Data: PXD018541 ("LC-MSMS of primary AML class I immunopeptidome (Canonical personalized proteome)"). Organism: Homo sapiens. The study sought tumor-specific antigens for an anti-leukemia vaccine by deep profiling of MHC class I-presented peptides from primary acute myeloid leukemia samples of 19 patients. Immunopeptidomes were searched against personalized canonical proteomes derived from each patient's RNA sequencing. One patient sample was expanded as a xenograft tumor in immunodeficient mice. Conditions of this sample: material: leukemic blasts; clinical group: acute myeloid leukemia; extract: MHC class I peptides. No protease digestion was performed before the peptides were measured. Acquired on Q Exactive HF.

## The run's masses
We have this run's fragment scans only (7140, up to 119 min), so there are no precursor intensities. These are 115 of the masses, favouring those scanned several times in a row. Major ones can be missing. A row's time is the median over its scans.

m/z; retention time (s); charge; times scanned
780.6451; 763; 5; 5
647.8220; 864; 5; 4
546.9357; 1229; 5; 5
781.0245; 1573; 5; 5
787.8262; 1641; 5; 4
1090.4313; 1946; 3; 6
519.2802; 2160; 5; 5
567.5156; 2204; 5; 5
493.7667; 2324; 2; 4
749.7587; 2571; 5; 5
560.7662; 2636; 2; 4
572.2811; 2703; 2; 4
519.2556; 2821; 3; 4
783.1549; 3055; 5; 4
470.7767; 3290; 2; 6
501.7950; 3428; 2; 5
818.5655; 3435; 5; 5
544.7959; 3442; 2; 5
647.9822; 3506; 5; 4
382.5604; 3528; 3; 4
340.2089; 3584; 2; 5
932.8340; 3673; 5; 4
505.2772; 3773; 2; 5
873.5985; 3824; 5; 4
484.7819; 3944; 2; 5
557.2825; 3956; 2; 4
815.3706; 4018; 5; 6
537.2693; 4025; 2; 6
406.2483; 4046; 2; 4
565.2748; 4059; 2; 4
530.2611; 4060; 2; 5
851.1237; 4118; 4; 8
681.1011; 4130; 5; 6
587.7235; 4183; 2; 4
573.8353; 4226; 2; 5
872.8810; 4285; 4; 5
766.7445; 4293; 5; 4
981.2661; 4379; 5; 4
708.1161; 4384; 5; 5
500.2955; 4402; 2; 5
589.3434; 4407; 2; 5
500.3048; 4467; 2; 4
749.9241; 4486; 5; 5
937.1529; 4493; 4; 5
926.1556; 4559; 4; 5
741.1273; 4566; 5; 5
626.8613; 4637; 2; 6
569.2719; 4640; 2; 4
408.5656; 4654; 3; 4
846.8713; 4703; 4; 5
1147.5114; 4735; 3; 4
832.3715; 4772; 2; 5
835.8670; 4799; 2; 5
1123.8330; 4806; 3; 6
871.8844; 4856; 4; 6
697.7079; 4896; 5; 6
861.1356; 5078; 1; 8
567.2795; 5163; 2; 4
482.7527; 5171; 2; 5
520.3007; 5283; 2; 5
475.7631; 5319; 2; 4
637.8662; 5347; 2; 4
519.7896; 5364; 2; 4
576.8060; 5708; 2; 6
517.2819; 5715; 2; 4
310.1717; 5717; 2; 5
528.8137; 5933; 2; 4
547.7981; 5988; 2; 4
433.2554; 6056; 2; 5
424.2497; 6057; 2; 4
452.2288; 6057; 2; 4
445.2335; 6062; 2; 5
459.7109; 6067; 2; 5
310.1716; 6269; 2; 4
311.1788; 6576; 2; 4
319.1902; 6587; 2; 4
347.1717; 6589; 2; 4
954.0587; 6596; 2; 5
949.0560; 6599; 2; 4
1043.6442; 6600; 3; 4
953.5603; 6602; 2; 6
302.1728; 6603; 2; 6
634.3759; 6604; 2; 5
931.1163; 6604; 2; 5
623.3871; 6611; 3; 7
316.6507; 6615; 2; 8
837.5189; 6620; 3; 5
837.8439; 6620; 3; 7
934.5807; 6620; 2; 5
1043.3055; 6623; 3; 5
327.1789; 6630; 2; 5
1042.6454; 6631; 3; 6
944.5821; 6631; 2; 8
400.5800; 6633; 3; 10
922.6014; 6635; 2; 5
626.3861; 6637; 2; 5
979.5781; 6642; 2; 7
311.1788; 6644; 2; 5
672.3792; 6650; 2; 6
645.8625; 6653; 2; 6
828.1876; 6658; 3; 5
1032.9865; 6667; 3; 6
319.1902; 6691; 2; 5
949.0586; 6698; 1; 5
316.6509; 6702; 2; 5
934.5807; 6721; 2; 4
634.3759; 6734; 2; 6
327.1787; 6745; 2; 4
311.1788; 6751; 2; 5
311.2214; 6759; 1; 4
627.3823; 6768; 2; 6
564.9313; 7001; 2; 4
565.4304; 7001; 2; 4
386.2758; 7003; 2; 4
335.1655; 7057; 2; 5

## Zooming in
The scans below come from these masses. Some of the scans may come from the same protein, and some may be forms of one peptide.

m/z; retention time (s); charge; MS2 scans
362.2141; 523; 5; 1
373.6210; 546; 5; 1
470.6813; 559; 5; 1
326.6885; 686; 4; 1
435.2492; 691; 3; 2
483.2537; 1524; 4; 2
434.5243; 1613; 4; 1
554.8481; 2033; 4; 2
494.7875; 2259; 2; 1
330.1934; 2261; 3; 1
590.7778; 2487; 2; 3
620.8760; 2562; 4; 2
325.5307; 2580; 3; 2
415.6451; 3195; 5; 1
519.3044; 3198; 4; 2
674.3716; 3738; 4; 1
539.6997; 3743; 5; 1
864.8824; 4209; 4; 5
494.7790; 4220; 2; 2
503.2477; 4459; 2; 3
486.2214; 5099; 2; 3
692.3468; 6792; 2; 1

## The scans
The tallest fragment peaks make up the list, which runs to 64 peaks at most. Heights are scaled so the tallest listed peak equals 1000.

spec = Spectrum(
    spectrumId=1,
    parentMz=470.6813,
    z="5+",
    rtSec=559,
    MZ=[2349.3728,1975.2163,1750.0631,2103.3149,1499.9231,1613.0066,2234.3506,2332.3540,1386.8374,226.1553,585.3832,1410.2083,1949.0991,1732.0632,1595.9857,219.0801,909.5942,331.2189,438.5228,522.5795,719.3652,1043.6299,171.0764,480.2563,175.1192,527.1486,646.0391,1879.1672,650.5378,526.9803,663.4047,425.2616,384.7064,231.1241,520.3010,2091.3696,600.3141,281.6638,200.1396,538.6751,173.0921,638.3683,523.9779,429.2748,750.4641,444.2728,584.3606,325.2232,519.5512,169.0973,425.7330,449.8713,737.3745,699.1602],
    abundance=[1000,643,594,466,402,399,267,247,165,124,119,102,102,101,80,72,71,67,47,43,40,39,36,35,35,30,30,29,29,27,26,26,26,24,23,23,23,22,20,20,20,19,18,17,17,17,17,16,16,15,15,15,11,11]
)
Matched peaks: y1 = 175.1192; y2 = 331.2189; y12 = 1386.8374; y13 = 1499.9231; y13^2 = 750.4641; y14 = 1613.0066; y15 = 1750.0631; y17 = 1975.2163; y18 = 2103.3149; y19 = 2234.3506; b5 = 600.3141; b6 = 737.3745; b7^2 = 425.7330; y14-17 = 1595.9857; y15-18 = 1732.0632; b6-18 = 719.3652; a2 = 219.0801; parent = 2349.3728; int KA = 200.1396; int KP = 226.1553
First choice: DMKPKHLLSGKRKAGKKDRR
Estimated probability: 0.90
Next best: none found
Source protein: GTP-binding protein 4 (GTPBP4, Q9BZE4)

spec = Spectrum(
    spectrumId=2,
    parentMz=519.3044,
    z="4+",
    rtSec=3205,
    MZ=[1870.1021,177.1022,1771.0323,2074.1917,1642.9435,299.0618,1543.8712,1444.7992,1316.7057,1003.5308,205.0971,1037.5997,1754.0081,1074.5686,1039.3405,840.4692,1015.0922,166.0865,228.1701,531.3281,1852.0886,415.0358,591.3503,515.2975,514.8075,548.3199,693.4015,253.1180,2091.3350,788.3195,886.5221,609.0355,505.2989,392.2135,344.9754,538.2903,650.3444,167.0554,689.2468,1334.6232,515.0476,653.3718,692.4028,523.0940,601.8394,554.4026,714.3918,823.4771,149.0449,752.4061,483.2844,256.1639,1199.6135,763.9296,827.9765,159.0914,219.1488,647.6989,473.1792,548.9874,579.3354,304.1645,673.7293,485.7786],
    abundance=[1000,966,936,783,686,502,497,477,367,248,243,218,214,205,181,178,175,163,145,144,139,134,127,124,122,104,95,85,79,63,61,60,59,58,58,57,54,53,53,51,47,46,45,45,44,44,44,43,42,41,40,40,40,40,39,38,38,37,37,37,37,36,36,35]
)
Matched peaks: y5 = 693.4015; y6 = 840.4692; y7 = 1003.5308; y8 = 1074.5686; y9^2 = 601.8394; y10 = 1316.7057; y11 = 1444.7992; y12 = 1543.8712; y12^3 = 515.2975; y13 = 1642.9435; y13^3 = 548.3199; y14 = 1771.0323; y15 = 1870.1021; b2 = 205.0971; b3 = 304.1645; b5 = 531.3281; y10-17^2 = 650.3444; y11-17^2 = 714.3918; y12-17^2 = 763.9296; y14-17 = 1754.0081; a2 = 177.1022; parent-17^4 = 515.0476; parent^2 = 1037.5997; parent = 2074.1917; int VK = 228.1701
First choice: GFVKVVKNKAYFKRYQV
Estimated probability: 0.99
Next best: none found
Source protein: Large ribosomal subunit protein uL18 (RPL5, P46777)

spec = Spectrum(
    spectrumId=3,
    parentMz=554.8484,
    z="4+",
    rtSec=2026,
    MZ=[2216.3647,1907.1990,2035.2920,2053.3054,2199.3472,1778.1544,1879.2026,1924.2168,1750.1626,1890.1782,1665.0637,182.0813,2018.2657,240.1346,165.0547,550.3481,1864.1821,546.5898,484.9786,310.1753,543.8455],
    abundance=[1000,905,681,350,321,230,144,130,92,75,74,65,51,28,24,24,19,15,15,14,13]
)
Matched peaks: y1 = 182.0813; y2 = 310.1753; b13^3 = 484.9786; b15 = 1665.0637; b16 = 1778.1544; b17 = 1907.1990; b18 = 2035.2920; b17-17 = 1890.1782; b18-17 = 2018.2657; a16 = 1750.1626; a17 = 1879.2026; parent-18^4 = 550.3481; parent = 2216.3647
First choice: GRVRTKTVKKAARVIIEKY
Estimated probability: 0.90
Next best: none found
Source protein: Small ribosomal subunit protein eS17 (RPS17, P08708)

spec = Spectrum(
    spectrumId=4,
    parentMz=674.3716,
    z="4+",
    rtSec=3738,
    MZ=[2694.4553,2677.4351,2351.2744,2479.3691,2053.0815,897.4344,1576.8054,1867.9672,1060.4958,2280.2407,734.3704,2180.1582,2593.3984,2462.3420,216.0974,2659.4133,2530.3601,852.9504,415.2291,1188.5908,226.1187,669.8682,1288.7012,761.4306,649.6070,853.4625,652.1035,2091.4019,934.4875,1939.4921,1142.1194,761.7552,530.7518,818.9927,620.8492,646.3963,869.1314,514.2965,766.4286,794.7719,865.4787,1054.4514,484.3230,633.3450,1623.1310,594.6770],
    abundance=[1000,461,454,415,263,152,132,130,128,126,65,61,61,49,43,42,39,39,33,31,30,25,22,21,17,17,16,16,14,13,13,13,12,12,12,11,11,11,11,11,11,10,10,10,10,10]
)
Matched peaks: y6 = 734.3704; y7 = 897.4344; y8 = 1060.4958; y8^2 = 530.7518; y9 = 1188.5908; y12 = 1576.8054; y13^2 = 852.9504; y14 = 1867.9672; y14^2 = 934.4875; y16 = 2053.0815; y18 = 2280.2407; y19 = 2351.2744; y20 = 2479.3691; y21 = 2593.3984; b2 = 216.0974; b4 = 415.2291; b5 = 514.2965; b20^3 = 794.7719; y20-17 = 2462.3420; y21-17^2 = 1288.7012; parent-18^4 = 669.8682; parent = 2694.4553
First choice: TNKAVKGKYKFLQKYYHRGAFF
Estimated probability: 0.99
Next best: none found
Source protein: Microfibrillar-associated protein 1 (MFAP1, P55081)

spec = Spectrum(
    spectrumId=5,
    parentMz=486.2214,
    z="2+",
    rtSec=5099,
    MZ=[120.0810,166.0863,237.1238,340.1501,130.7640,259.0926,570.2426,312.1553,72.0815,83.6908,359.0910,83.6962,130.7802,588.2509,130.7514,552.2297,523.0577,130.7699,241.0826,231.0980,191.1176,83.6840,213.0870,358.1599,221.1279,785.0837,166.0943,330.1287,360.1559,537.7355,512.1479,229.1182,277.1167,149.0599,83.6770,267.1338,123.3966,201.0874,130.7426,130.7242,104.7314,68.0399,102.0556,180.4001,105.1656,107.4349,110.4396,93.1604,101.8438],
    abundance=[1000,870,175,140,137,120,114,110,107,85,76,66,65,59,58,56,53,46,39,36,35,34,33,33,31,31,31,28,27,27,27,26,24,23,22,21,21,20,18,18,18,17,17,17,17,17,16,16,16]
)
Matched peaks: y1 = 166.0863; y2 = 237.1238; b2 = 259.0926; b3 = 358.1599; b5 = 588.2509; b2-18 = 241.0826; b3-18 = 340.1501; b5-18 = 570.2426; a1 = 102.0556; a2 = 231.0980; int EV = 229.1182; imm V = 72.0815; imm F = 120.0810
First choice: EEVETFAF
Estimated probability: 0.99
Next best: none found
Source protein: Heat shock protein HSP 90-alpha (HSP90AA1, P07900) (or a close relative)

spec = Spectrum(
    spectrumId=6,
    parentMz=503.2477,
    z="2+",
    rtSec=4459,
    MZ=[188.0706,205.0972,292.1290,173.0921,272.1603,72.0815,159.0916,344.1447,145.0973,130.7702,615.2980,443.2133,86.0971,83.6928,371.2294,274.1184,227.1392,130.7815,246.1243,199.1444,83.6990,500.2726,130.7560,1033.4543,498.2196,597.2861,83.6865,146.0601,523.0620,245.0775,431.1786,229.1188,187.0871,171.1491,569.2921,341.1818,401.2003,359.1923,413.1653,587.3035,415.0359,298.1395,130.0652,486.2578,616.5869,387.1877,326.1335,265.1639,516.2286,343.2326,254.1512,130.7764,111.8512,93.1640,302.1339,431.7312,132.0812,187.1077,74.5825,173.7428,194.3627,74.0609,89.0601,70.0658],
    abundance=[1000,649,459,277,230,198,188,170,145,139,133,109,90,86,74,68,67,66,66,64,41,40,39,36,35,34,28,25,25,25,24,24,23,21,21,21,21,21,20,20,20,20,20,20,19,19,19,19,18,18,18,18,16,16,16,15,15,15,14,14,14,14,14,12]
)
Matched peaks: y1 = 205.0972; y2 = 292.1290; b2 = 173.0921; b3 = 272.1603; b4 = 371.2294; b5 = 500.2726; b6 = 615.2980; y1-18 = 187.0871; y2-18 = 274.1184; b3-18 = 254.1512; b6-18 = 597.2861; a1 = 74.0609; a2 = 145.0973; a4 = 343.2326; a6 = 587.3035; int VV-28 = 171.1491; int VS = 187.1077; int VV = 199.1444; int VE = 229.1188; int ED = 245.0775; int DVS = 302.1339; int VED-18 = 326.1335; int VED = 344.1447; int EDVS = 431.1786; int VVED = 443.2133; imm V = 72.0815; imm W = 159.0916
First choice: TAVVEDVSW
Estimated probability: 0.99
Next best: none found
Source protein: Histone-binding protein RBBP4 (RBBP4, Q09028)

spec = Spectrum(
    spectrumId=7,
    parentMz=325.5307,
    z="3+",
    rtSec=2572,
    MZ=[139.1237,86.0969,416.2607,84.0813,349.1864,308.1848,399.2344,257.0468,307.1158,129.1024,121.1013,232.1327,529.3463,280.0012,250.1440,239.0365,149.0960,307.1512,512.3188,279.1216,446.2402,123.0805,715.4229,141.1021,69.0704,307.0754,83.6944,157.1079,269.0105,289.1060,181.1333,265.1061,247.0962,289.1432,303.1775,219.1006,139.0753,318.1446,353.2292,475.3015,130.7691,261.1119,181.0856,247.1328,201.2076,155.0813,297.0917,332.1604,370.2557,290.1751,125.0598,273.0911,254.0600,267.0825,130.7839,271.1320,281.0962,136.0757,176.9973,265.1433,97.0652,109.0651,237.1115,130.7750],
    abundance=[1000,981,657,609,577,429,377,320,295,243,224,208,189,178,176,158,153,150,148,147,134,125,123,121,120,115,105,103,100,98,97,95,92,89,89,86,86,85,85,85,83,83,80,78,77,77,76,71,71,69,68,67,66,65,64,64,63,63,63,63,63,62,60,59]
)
Matched peaks: y3 = 416.2607; y4 = 529.3463; b3 = 349.1864; b4 = 446.2402; b6 = 715.4229; y3-17 = 399.2344; y4-17 = 512.3188; b3-17 = 332.1604; int YGP = 318.1446; imm K-17 = 84.0813; imm L/I = 86.0969; imm Y = 136.0757
First choice: KYGPIRQI
Estimated probability: 0.95
Next best: none found
Source protein: Splicing factor 3B subunit 6 (SF3B6, Q9Y3B4)

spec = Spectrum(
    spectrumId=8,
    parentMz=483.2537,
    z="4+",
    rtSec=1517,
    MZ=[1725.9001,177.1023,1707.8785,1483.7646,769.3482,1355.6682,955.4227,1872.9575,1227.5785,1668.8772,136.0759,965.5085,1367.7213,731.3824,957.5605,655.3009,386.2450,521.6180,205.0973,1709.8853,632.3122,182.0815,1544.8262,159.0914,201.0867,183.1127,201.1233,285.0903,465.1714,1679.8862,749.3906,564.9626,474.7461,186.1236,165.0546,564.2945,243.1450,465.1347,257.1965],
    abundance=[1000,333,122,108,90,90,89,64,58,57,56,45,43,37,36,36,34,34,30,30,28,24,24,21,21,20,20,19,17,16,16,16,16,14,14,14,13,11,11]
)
Matched peaks: y1 = 182.0815; y5 = 655.3009; y6 = 769.3482; y7 = 955.4227; y10 = 1227.5785; y11 = 1355.6682; y12 = 1483.7646; y14 = 1668.8772; y15 = 1725.9001; y16 = 1872.9575; b2 = 205.0973; y15-18 = 1707.8785; b10-18 = 957.5605; a2 = 177.1023; int GK = 186.1236; int GGK = 243.1450; int KK = 257.1965; imm Y = 136.0759; imm W = 159.0914
First choice: GFGGKKKGSKWNTRESY
Estimated probability: 0.99
Next best: none found
Source protein: Probable rRNA-processing protein EBP2 (EBNA1BP2, Q99848)

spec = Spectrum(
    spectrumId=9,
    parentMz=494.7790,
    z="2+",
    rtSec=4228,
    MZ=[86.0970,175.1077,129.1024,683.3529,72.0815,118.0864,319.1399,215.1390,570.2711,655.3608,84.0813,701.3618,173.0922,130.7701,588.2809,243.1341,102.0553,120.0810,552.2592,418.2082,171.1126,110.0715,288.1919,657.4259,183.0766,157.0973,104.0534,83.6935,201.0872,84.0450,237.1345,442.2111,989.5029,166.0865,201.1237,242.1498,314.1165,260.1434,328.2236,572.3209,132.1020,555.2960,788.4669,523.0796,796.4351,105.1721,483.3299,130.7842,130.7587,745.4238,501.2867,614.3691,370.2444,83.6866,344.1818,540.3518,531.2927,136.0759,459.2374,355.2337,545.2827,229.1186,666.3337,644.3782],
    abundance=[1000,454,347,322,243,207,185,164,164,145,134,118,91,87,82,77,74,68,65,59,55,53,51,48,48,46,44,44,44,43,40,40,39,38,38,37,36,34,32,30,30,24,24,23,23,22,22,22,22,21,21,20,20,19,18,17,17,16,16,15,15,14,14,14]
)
Matched peaks: y1 = 118.0864; y2 = 175.1077; y3 = 288.1919; y6 = 657.4259; y7 = 788.4669; b2 = 201.0872; b5 = 588.2809; b6 = 701.3618; y2-18 = 157.0973; b2-18 = 183.0766; b3-18 = 314.1165; b4-18 = 442.2111; b5-18 = 570.2711; b6-18 = 683.3529; b7-18 = 796.4351; a1 = 102.0553; a2 = 173.0922; int LG = 171.1126; int QI = 242.1498; int MK = 260.1434; int QIL = 355.2337; int KQI = 370.2444; int AMKQ = 459.2374; int KQIL = 483.3299; int MKQI = 501.2867; imm V = 72.0815; imm E-18 = 84.0450; imm K-17 = 84.0813; imm L/I = 86.0970; imm M = 104.0534
First choice: EAMKQILGV
Estimated probability: 0.99
Next best: none found
Source protein: Caprin-1 (CAPRIN1, Q14444)

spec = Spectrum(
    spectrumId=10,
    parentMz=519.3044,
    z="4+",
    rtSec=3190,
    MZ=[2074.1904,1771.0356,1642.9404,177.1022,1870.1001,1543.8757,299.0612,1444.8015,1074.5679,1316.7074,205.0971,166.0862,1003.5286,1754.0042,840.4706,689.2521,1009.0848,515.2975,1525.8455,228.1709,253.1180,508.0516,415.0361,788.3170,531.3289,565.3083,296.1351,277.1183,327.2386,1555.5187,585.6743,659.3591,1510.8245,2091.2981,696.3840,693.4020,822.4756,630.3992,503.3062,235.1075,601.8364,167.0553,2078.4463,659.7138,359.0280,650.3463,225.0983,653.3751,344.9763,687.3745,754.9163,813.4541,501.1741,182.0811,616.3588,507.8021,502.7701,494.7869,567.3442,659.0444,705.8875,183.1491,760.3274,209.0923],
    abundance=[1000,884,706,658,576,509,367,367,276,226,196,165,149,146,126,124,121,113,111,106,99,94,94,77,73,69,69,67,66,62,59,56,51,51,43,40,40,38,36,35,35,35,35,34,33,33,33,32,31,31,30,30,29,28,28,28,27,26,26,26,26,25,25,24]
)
Same precursor as scan 2 and at about the same time. Shared peaks include that scan's y9^2, y10, y11, y12, y12^3, y13, y14 and y15.
Matched peaks: y4 = 565.3083; y5 = 693.4020; y6 = 840.4706; y7 = 1003.5286; y8 = 1074.5679; y9^2 = 601.8364; y10 = 1316.7074; y11 = 1444.8015; y12 = 1543.8757; y12^3 = 515.2975; y13 = 1642.9404; y14 = 1771.0356; y15 = 1870.1001; y16^2 = 1009.0848; b2 = 205.0971; b5 = 531.3289; b6 = 630.3992; y10-17^2 = 650.3463; y13-17^2 = 813.4541; y14-17 = 1754.0042; a2 = 177.1022; parent = 2074.1904; int VK = 228.1709; int AY = 235.1075; int VKV = 327.2386
First choice: GFVKVVKNKAYFKRYQV
Estimated probability: 0.99
Next best: none found
Source protein: Large ribosomal subunit protein uL18 (RPL5, P46777)

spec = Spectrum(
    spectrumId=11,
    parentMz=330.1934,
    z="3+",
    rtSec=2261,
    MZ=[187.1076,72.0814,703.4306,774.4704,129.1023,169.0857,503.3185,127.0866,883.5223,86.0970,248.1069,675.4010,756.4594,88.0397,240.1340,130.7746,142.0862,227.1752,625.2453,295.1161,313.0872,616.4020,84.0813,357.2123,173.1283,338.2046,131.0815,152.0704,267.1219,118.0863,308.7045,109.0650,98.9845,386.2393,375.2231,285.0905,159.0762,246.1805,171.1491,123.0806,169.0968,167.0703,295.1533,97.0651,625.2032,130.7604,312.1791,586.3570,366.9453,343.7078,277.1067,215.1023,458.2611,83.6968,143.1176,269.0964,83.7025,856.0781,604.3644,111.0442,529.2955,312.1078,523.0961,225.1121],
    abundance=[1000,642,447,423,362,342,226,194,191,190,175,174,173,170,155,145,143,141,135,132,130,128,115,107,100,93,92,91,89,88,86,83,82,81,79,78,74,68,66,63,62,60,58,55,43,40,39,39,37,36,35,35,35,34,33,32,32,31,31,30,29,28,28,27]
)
Matched peaks: y1 = 118.0863; y2 = 246.1805; y3 = 375.2231; y4 = 503.3185; y5 = 616.4020; y5^2 = 308.7045; y6 = 703.4306; y7 = 774.4704; b2 = 215.1023; y3-18 = 357.2123; y6-17^2 = 343.7078; y7-18 = 756.4594; a1 = 88.0397; a2 = 187.1076; int AS-28 = 131.0815; int AS = 159.0762; int KEK = 386.2393; int SIKE = 458.2611; imm V = 72.0814; imm K-17 = 84.0813; imm L/I = 86.0970
First choice: DVASIKEKV
Estimated probability: 0.99
Next best: none found
Source protein: KRR1 small subunit processome component homolog (KRR1, Q13601)

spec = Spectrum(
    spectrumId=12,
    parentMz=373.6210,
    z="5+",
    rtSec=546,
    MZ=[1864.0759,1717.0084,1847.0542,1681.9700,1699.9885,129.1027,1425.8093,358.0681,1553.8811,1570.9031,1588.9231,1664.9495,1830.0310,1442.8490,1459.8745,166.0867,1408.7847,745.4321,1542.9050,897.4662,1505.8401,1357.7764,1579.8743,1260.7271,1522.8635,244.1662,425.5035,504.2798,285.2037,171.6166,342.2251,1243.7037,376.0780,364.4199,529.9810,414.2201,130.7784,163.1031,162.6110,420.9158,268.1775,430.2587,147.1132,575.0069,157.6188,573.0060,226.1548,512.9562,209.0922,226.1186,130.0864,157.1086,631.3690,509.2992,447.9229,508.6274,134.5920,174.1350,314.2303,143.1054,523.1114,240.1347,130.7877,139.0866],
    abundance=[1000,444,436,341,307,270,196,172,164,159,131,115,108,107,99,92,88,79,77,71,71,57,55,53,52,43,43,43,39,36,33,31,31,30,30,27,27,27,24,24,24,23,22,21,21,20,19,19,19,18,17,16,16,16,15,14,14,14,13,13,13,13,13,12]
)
Matched peaks: y1 = 166.0867; y6^2 = 414.2201; y11 = 1425.8093; y12 = 1522.8635; y13 = 1579.8743; b2 = 285.2037; b2^2 = 143.1054; b3 = 342.2251; b3^2 = 171.6166; b12 = 1442.8490; b13 = 1570.9031; y11-17 = 1408.7847; y12-17 = 1505.8401; b2-17 = 268.1775; b2-17^2 = 134.5920; b3-18^2 = 162.6110; b3-17^2 = 163.1031; b13-17 = 1553.8811; b14-17 = 1681.9700; a3 = 314.2303; a13 = 1542.9050; parent = 1864.0759
First choice: RKGPSAKRRYKNQKF
Estimated probability: 0.99
Next best: none found
Source protein: Probable rRNA-processing protein EBP2 (EBNA1BP2, Q99848)

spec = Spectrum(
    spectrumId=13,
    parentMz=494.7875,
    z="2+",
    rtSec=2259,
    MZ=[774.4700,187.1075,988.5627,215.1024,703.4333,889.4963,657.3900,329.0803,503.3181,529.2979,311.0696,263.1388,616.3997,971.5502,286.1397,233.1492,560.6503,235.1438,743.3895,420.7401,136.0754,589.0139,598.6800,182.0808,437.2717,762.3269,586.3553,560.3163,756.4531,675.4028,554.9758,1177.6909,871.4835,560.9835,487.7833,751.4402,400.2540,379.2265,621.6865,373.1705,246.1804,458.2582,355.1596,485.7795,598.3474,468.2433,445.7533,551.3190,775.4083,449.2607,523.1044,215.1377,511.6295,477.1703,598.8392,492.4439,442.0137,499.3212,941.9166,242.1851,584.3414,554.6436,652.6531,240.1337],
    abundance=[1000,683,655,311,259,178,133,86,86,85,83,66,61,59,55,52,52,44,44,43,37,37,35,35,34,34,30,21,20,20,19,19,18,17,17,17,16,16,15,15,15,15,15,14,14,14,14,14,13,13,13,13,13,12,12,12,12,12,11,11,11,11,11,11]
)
The same neutral mass as scan 11, at another charge and at about the same time. Recurring here: that scan's b2, y2, y4, y5, y6 and y7.
Matched peaks: y2 = 246.1804; y4 = 503.3181; y5 = 616.3997; y6 = 703.4333; y7 = 774.4700; y8^2 = 437.2717; b2 = 215.1024; b3 = 286.1397; b4 = 373.1705; b7 = 743.3895; b8 = 871.4835; y7-18 = 756.4531; y7-17^2 = 379.2265; b4-18 = 355.1596; b5-18 = 468.2433; a2 = 187.1075; parent-18^2 = 485.7795; parent = 988.5627; int IK = 242.1851; int ASIK = 400.2540; int SIKE = 458.2582; int IKEK = 499.3212
First choice: DVASIKEKV
Estimated probability: 0.99
Next best: none found
Source protein: KRR1 small subunit processome component homolog (KRR1, Q13601)

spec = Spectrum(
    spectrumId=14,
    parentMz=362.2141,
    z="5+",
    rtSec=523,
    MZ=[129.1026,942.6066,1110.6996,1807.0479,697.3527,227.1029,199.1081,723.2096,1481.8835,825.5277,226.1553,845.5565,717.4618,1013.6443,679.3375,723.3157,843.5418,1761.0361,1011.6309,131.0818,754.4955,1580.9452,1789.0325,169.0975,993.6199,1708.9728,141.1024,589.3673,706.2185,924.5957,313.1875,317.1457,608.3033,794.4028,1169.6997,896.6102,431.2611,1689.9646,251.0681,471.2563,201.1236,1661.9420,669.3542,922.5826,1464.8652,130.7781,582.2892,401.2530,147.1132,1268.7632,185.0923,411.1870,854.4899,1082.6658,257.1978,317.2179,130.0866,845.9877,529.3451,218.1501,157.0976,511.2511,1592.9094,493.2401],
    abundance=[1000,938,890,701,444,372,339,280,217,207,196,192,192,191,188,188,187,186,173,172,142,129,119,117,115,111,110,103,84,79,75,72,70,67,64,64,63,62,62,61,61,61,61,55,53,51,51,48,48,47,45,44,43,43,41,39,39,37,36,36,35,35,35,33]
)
Matched peaks: y3 = 317.2179; y6 = 589.3673; y7 = 717.4618; y8 = 845.5565; y9 = 942.6066; y10 = 1013.6443; y11 = 1110.6996; y13 = 1268.7632; y16 = 1580.9452; b2 = 227.1029; b4 = 411.1870; b7 = 697.3527; b8 = 794.4028; b17 = 1689.9646; y9-18 = 924.5957; b6-18 = 608.3033; b7-18 = 679.3375; a2 = 199.1081; a7 = 669.3542; parent = 1807.0479; int AP-28 = 141.1024; int PS-28 = 157.0976; int AP = 169.0975; int PS = 185.0923; int PK = 226.1553; int KK = 257.1978; int PSK = 313.1875; int KKGS = 401.2530; int PSKSA = 471.2563
First choice: PEPSKSAPAPKKGSKKAV
Estimated probability: 0.99
Next best: none found
Source protein: Histone H2B type 1-N (H2BC15, Q99877)

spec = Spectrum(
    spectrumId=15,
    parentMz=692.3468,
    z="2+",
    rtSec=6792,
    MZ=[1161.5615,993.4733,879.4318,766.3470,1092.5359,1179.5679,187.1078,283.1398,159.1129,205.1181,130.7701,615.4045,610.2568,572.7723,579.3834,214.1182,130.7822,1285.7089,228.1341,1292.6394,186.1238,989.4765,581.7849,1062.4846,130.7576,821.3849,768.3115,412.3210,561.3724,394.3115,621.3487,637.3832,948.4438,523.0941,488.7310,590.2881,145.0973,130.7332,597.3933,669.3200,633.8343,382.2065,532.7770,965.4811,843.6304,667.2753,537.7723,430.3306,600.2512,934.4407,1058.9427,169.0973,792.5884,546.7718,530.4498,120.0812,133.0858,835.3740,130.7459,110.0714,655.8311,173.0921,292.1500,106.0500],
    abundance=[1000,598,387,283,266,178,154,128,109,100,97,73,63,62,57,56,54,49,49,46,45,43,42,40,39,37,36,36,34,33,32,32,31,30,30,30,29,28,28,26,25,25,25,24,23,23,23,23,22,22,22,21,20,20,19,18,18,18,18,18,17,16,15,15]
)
Matched peaks: y1 = 106.0500; y2 = 205.1181; y3 = 292.1500; b2 = 173.0921; b7 = 610.2568; b8 = 667.2753; b9 = 766.3470; b10 = 879.4318; b11 = 993.4733; b12 = 1092.5359; b12^2 = 546.7718; b13 = 1179.5679; b13^2 = 590.2881; y2-18 = 187.1078; b11-17^2 = 488.7310; b12-18^2 = 537.7723; b13-18 = 1161.5615; a2 = 145.0973; a11 = 965.4811; int NV-28 = 186.1238; int NV = 214.1182; int IN = 228.1341; imm H = 110.0714
First choice: ATDGGAHGVINVSVS
Estimated probability: 0.98
Next best: none found
Source protein: Alcohol dehydrogenase 1 (ADH1, P00330, Saccharomyces cerevisiae), a common contaminant

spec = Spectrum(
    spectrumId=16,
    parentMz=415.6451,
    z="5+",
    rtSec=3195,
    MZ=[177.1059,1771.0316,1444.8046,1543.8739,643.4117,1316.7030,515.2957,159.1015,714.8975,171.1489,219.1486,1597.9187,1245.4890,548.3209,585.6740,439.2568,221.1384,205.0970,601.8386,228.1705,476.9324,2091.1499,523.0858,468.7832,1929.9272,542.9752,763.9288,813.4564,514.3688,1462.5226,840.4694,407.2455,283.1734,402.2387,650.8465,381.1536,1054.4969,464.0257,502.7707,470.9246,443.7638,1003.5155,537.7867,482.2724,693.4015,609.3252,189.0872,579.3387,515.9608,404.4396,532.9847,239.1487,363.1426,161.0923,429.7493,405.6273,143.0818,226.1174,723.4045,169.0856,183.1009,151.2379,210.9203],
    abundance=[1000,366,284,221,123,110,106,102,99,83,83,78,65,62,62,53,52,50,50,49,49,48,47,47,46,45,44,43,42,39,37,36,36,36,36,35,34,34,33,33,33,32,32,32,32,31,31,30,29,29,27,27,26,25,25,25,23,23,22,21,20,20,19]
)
The same neutral mass as scan 2, in a different charge state and at about the same time. Shared peaks include scan 2's y6, y9^2, y10, y11, y12, y12^3, y13^3 and y14.
Matched peaks: y5 = 693.4015; y6 = 840.4694; y8^2 = 537.7867; y9^2 = 601.8386; y10 = 1316.7030; y11 = 1444.8046; y11^3 = 482.2724; y12 = 1543.8739; y12^3 = 515.2957; y13^3 = 548.3209; y14 = 1771.0316; b2 = 205.0970; y12-17^2 = 763.9288; y13-17^2 = 813.4564
First choice: GFVKVVKNKAYFKRYQV
Estimated probability: 0.99
Next best: none found
Source protein: Large ribosomal subunit protein uL18 (RPL5, P46777)

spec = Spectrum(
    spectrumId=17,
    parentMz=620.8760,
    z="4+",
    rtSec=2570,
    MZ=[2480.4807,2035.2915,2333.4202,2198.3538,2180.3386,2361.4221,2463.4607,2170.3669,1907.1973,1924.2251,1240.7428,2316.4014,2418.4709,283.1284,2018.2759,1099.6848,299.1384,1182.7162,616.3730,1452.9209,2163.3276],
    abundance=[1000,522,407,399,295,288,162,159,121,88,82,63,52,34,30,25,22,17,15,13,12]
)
Matched peaks: y2 = 283.1284; b13 = 1452.9209; b17 = 1907.1973; b18 = 2035.2915; b19 = 2198.3538; b19^2 = 1099.6848; b20 = 2361.4221; b18-17 = 2018.2759; b19-18 = 2180.3386; a19 = 2170.3669; a20 = 2333.4202; parent-18^4 = 616.3730; parent^2 = 1240.7428; parent = 2480.4807
First choice: GRVRTKTVKKAARVIIEKYYT
Estimated probability: 0.90
Next best: none found
Source protein: Small ribosomal subunit protein eS17 (RPS17, P08708)

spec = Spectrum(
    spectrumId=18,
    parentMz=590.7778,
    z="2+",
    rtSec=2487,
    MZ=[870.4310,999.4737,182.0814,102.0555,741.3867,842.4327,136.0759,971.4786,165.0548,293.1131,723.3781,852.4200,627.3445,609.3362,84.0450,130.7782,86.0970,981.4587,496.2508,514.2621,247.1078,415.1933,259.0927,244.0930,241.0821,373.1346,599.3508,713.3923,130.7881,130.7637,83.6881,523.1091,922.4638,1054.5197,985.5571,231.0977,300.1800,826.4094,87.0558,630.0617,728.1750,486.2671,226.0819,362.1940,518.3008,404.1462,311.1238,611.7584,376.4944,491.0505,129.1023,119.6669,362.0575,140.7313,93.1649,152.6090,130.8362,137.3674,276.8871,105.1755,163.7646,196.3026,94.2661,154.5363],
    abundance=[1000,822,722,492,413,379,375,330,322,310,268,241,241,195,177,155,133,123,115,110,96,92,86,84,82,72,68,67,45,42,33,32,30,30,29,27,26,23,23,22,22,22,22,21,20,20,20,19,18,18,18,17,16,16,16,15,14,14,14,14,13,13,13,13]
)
Matched peaks: y1 = 182.0814; y2 = 311.1238; y7 = 922.4638; b2 = 259.0927; b3 = 415.1933; b4 = 514.2621; b5 = 627.3445; b6 = 741.3867; b7 = 870.4310; b8 = 999.4737; y2-18 = 293.1131; b2-18 = 241.0821; b4-18 = 496.2508; b5-18 = 609.3362; b6-18 = 723.3781; b6-18^2 = 362.1940; b7-18 = 852.4200; b8-18 = 981.4587; a1 = 102.0555; a2 = 231.0977; a4 = 486.2671; a5 = 599.3508; a6 = 713.3923; a7 = 842.4327; a8 = 971.4786; int NE-18 = 226.0819; int NE = 244.0930; int NEE = 373.1346; imm E-18 = 84.0450; imm L/I = 86.0970; imm N = 87.0558; imm Y = 136.0759
First choice: EERVINEEY
Estimated probability: 0.99
Next best: none found
Source protein: Histone-binding protein RBBP4 (RBBP4, Q09028) (or a close relative)

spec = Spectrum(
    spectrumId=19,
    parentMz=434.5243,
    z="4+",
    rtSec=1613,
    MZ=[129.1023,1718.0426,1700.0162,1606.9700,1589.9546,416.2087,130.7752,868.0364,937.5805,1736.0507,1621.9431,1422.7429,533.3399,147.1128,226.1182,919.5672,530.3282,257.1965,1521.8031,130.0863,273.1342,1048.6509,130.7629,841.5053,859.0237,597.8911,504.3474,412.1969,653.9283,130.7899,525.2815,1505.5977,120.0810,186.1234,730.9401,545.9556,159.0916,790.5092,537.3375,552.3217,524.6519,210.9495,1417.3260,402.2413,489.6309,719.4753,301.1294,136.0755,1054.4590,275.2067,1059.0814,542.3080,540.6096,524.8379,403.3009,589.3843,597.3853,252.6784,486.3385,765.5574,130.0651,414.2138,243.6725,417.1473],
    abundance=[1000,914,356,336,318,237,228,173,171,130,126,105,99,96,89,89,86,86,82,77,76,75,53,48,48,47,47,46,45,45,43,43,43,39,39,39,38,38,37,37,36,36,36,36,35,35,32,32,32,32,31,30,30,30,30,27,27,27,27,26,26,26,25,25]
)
Matched peaks: y1 = 147.1128; y2 = 275.2067; y3 = 403.3009; y4 = 504.3474; y4^2 = 252.6784; y6 = 719.4753; y7 = 790.5092; y8 = 937.5805; y9^2 = 533.3399; y10^2 = 597.3853; y11^2 = 653.9283; y13 = 1606.9700; b4 = 542.3080; b9^2 = 552.3217; b12^2 = 730.9401; b13^3 = 530.3282; y1-18 = 129.1023; y1-17 = 130.0863; y2-18 = 257.1965; y4-18 = 486.3385; y4-18^2 = 243.6725; y8-18 = 919.5672; y9-17 = 1048.6509; y13-17 = 1589.9546; b2-17 = 226.1182; b3-17 = 412.1969; b4-17 = 525.2815; parent^2 = 868.0364; int NWL = 414.2138; imm F = 120.0810; imm W = 159.0916
First choice: KNWLKKFASKTKKK
Estimated probability: 0.99
Next best: none found
Source protein: Putative ribosome-binding factor A, mitochondrial (RBFA, Q8N0V3)

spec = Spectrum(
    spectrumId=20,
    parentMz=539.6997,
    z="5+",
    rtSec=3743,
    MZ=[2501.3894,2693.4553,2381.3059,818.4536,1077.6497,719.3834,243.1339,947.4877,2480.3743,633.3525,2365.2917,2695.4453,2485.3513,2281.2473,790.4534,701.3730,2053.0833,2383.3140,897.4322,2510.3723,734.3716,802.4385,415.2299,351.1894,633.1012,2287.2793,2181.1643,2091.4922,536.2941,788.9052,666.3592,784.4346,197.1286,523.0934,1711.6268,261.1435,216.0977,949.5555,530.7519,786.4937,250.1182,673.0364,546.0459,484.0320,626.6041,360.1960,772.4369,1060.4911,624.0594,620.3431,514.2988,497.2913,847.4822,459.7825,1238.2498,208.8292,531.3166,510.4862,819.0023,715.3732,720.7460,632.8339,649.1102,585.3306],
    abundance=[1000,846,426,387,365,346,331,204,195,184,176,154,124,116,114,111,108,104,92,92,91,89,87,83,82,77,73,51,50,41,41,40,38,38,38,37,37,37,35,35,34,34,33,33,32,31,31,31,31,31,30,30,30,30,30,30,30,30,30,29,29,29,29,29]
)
Same neutral mass as scan 4, in a different charge state and at about the same time. The peaks in common include scan 4's b2, b4, b5, y6, y7, y8, y8^2 and y16.
Matched peaks: y6 = 734.3716; y7 = 897.4322; y8 = 1060.4911; y8^2 = 530.7519; y11^2 = 715.3732; y12^2 = 788.9052; y16 = 2053.0833; y17 = 2181.1643; y19^3 = 784.4346; b2 = 216.0977; b4 = 415.2299; b5 = 514.2988; b20-17 = 2365.2917; parent-17^5 = 536.2941
First choice: TNKAVKGKYKFLQKYYHRGAFF
Estimated probability: 0.90
Next best: none found
Source protein: Microfibrillar-associated protein 1 (MFAP1, P55081)

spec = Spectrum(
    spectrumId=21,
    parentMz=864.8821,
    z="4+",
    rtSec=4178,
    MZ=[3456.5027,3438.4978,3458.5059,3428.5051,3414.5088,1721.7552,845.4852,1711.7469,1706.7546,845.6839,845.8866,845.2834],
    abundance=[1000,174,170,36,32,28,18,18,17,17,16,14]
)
Matched peaks: nothing assigned
First choice: no peptide assigned

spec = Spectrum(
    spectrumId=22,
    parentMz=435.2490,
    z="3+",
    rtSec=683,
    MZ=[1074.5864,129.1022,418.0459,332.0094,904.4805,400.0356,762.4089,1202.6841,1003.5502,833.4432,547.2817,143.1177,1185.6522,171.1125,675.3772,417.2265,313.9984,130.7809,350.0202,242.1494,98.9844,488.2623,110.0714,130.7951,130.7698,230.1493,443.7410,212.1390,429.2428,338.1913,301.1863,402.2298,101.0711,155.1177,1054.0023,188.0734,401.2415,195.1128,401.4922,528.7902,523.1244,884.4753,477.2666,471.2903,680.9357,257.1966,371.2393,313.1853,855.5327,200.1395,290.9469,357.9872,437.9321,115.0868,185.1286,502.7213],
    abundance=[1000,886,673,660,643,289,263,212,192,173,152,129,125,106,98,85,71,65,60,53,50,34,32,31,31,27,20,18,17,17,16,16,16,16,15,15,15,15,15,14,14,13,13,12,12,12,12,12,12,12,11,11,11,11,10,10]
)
Matched peaks: y5 = 547.2817; y6 = 675.3772; y6^2 = 338.1913; y7 = 762.4089; y8 = 833.4432; y8^2 = 417.2265; y9 = 904.4805; y10 = 1003.5502; y11 = 1074.5864; y12 = 1202.6841; b2 = 230.1493; b3 = 301.1863; b5 = 471.2903; y9-18^2 = 443.7410; y11-18^2 = 528.7902; y12-17 = 1185.6522; b2-18 = 212.1390; parent-18^3 = 429.2428; int AV-28 = 143.1177; int AV = 171.1125; int KA = 200.1395; int AVA = 242.1494; int AVAA = 313.1853
First choice: TKAVAASKERSGV
Estimated probability: 0.99
Next best: none found
Source protein: Histone H1.2 (H1-2, P16403) (or a close relative)

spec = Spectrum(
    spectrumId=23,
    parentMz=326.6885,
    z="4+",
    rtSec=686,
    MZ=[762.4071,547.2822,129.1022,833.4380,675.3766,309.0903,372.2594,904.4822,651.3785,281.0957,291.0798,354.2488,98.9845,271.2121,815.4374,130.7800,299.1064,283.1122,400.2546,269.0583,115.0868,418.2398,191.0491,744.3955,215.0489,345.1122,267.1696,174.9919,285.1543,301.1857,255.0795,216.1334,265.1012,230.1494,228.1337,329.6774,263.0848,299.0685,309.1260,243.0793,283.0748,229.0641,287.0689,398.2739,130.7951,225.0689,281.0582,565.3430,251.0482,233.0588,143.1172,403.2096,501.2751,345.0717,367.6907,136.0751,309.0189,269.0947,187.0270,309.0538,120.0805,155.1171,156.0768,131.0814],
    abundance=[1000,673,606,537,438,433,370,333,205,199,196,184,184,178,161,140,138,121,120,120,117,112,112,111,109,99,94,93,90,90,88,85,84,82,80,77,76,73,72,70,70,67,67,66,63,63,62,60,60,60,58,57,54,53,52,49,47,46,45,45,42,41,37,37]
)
The same neutral mass as scan 22, in a different charge state and at about the same time. Shared peaks include that scan's b2, b3, y5, y6, y7, y8 and y9.
Matched peaks: y4 = 418.2398; y5 = 547.2822; y6 = 675.3766; y7 = 762.4071; y8 = 833.4380; y9 = 904.4822; b2 = 230.1494; b3 = 301.1857; b4 = 400.2546; y6-17^2 = 329.6774; y7-18 = 744.3955; y8-18 = 815.4374; a4 = 372.2594; int SKER = 501.2751
First choice: TKAVAASKERSGV
Estimated probability: 0.99
Next best: none found
Source protein: Histone H1.2 (H1-2, P16403) (or a close relative)

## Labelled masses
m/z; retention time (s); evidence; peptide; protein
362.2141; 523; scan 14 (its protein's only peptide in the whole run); PEPSKSAPAPKKGSKKAV; H2BC15 (rests on one peptide)
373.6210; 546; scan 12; RKGPSAKRRYKNQKF; EBNA1BP2
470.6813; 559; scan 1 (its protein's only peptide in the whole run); DMKPKHLLSGKRKAGKKDRR; GTPBP4 (rests on one peptide)
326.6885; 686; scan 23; TKAVAASKERSGV; H1-2 (or a close relative)
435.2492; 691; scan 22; TKAVAASKERSGV; H1-2 (or a close relative)
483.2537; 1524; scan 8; GFGGKKKGSKWNTRESY; EBNA1BP2
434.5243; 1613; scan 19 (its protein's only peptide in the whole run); KNWLKKFASKTKKK; RBFA (rests on one peptide)
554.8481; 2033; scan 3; GRVRTKTVKKAARVIIEKY; RPS17
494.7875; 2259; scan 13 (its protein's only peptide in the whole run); DVASIKEKV; KRR1 (rests on one peptide)
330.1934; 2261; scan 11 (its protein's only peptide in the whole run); DVASIKEKV; KRR1 (rests on one peptide)
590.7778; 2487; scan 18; EERVINEEY; RBBP4 (or a close relative)
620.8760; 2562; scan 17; GRVRTKTVKKAARVIIEKYYT; RPS17
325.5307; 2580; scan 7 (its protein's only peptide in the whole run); KYGPIRQI; SF3B6 (rests on one peptide)
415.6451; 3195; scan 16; GFVKVVKNKAYFKRYQV; RPL5
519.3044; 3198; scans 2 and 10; GFVKVVKNKAYFKRYQV; RPL5
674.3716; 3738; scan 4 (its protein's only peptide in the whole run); TNKAVKGKYKFLQKYYHRGAFF; MFAP1 (rests on one peptide)
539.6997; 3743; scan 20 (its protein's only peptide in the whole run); TNKAVKGKYKFLQKYYHRGAFF; MFAP1 (rests on one peptide)
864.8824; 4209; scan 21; unknown; -
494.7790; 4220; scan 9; EAMKQILGV; CAPRIN1
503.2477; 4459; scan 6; TAVVEDVSW; RBBP4
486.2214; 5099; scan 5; EEVETFAF; HSP90AA1 (or a close relative)
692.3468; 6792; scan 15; ATDGGAHGVINVSVS; ADH1 of Saccharomyces cerevisiae, a contaminant

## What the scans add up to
- Scans 3 and 17: 2 peptides of Small ribosomal subunit protein eS17 (RPS17, P08708). These scans cover residues 2-22 of its 135 residues.
- Scans 6 and 18: 2 peptides of Histone-binding protein RBBP4 (RBBP4, Q09028). These scans cover residues 13-21 and 227-235 of its 425 residues. 1 of the peptides could also come from a close relative.
- Scans 8 and 12: 2 peptides of Probable rRNA-processing protein EBP2 (EBNA1BP2, Q99848). These scans cover residues 234-265 of its 306 residues.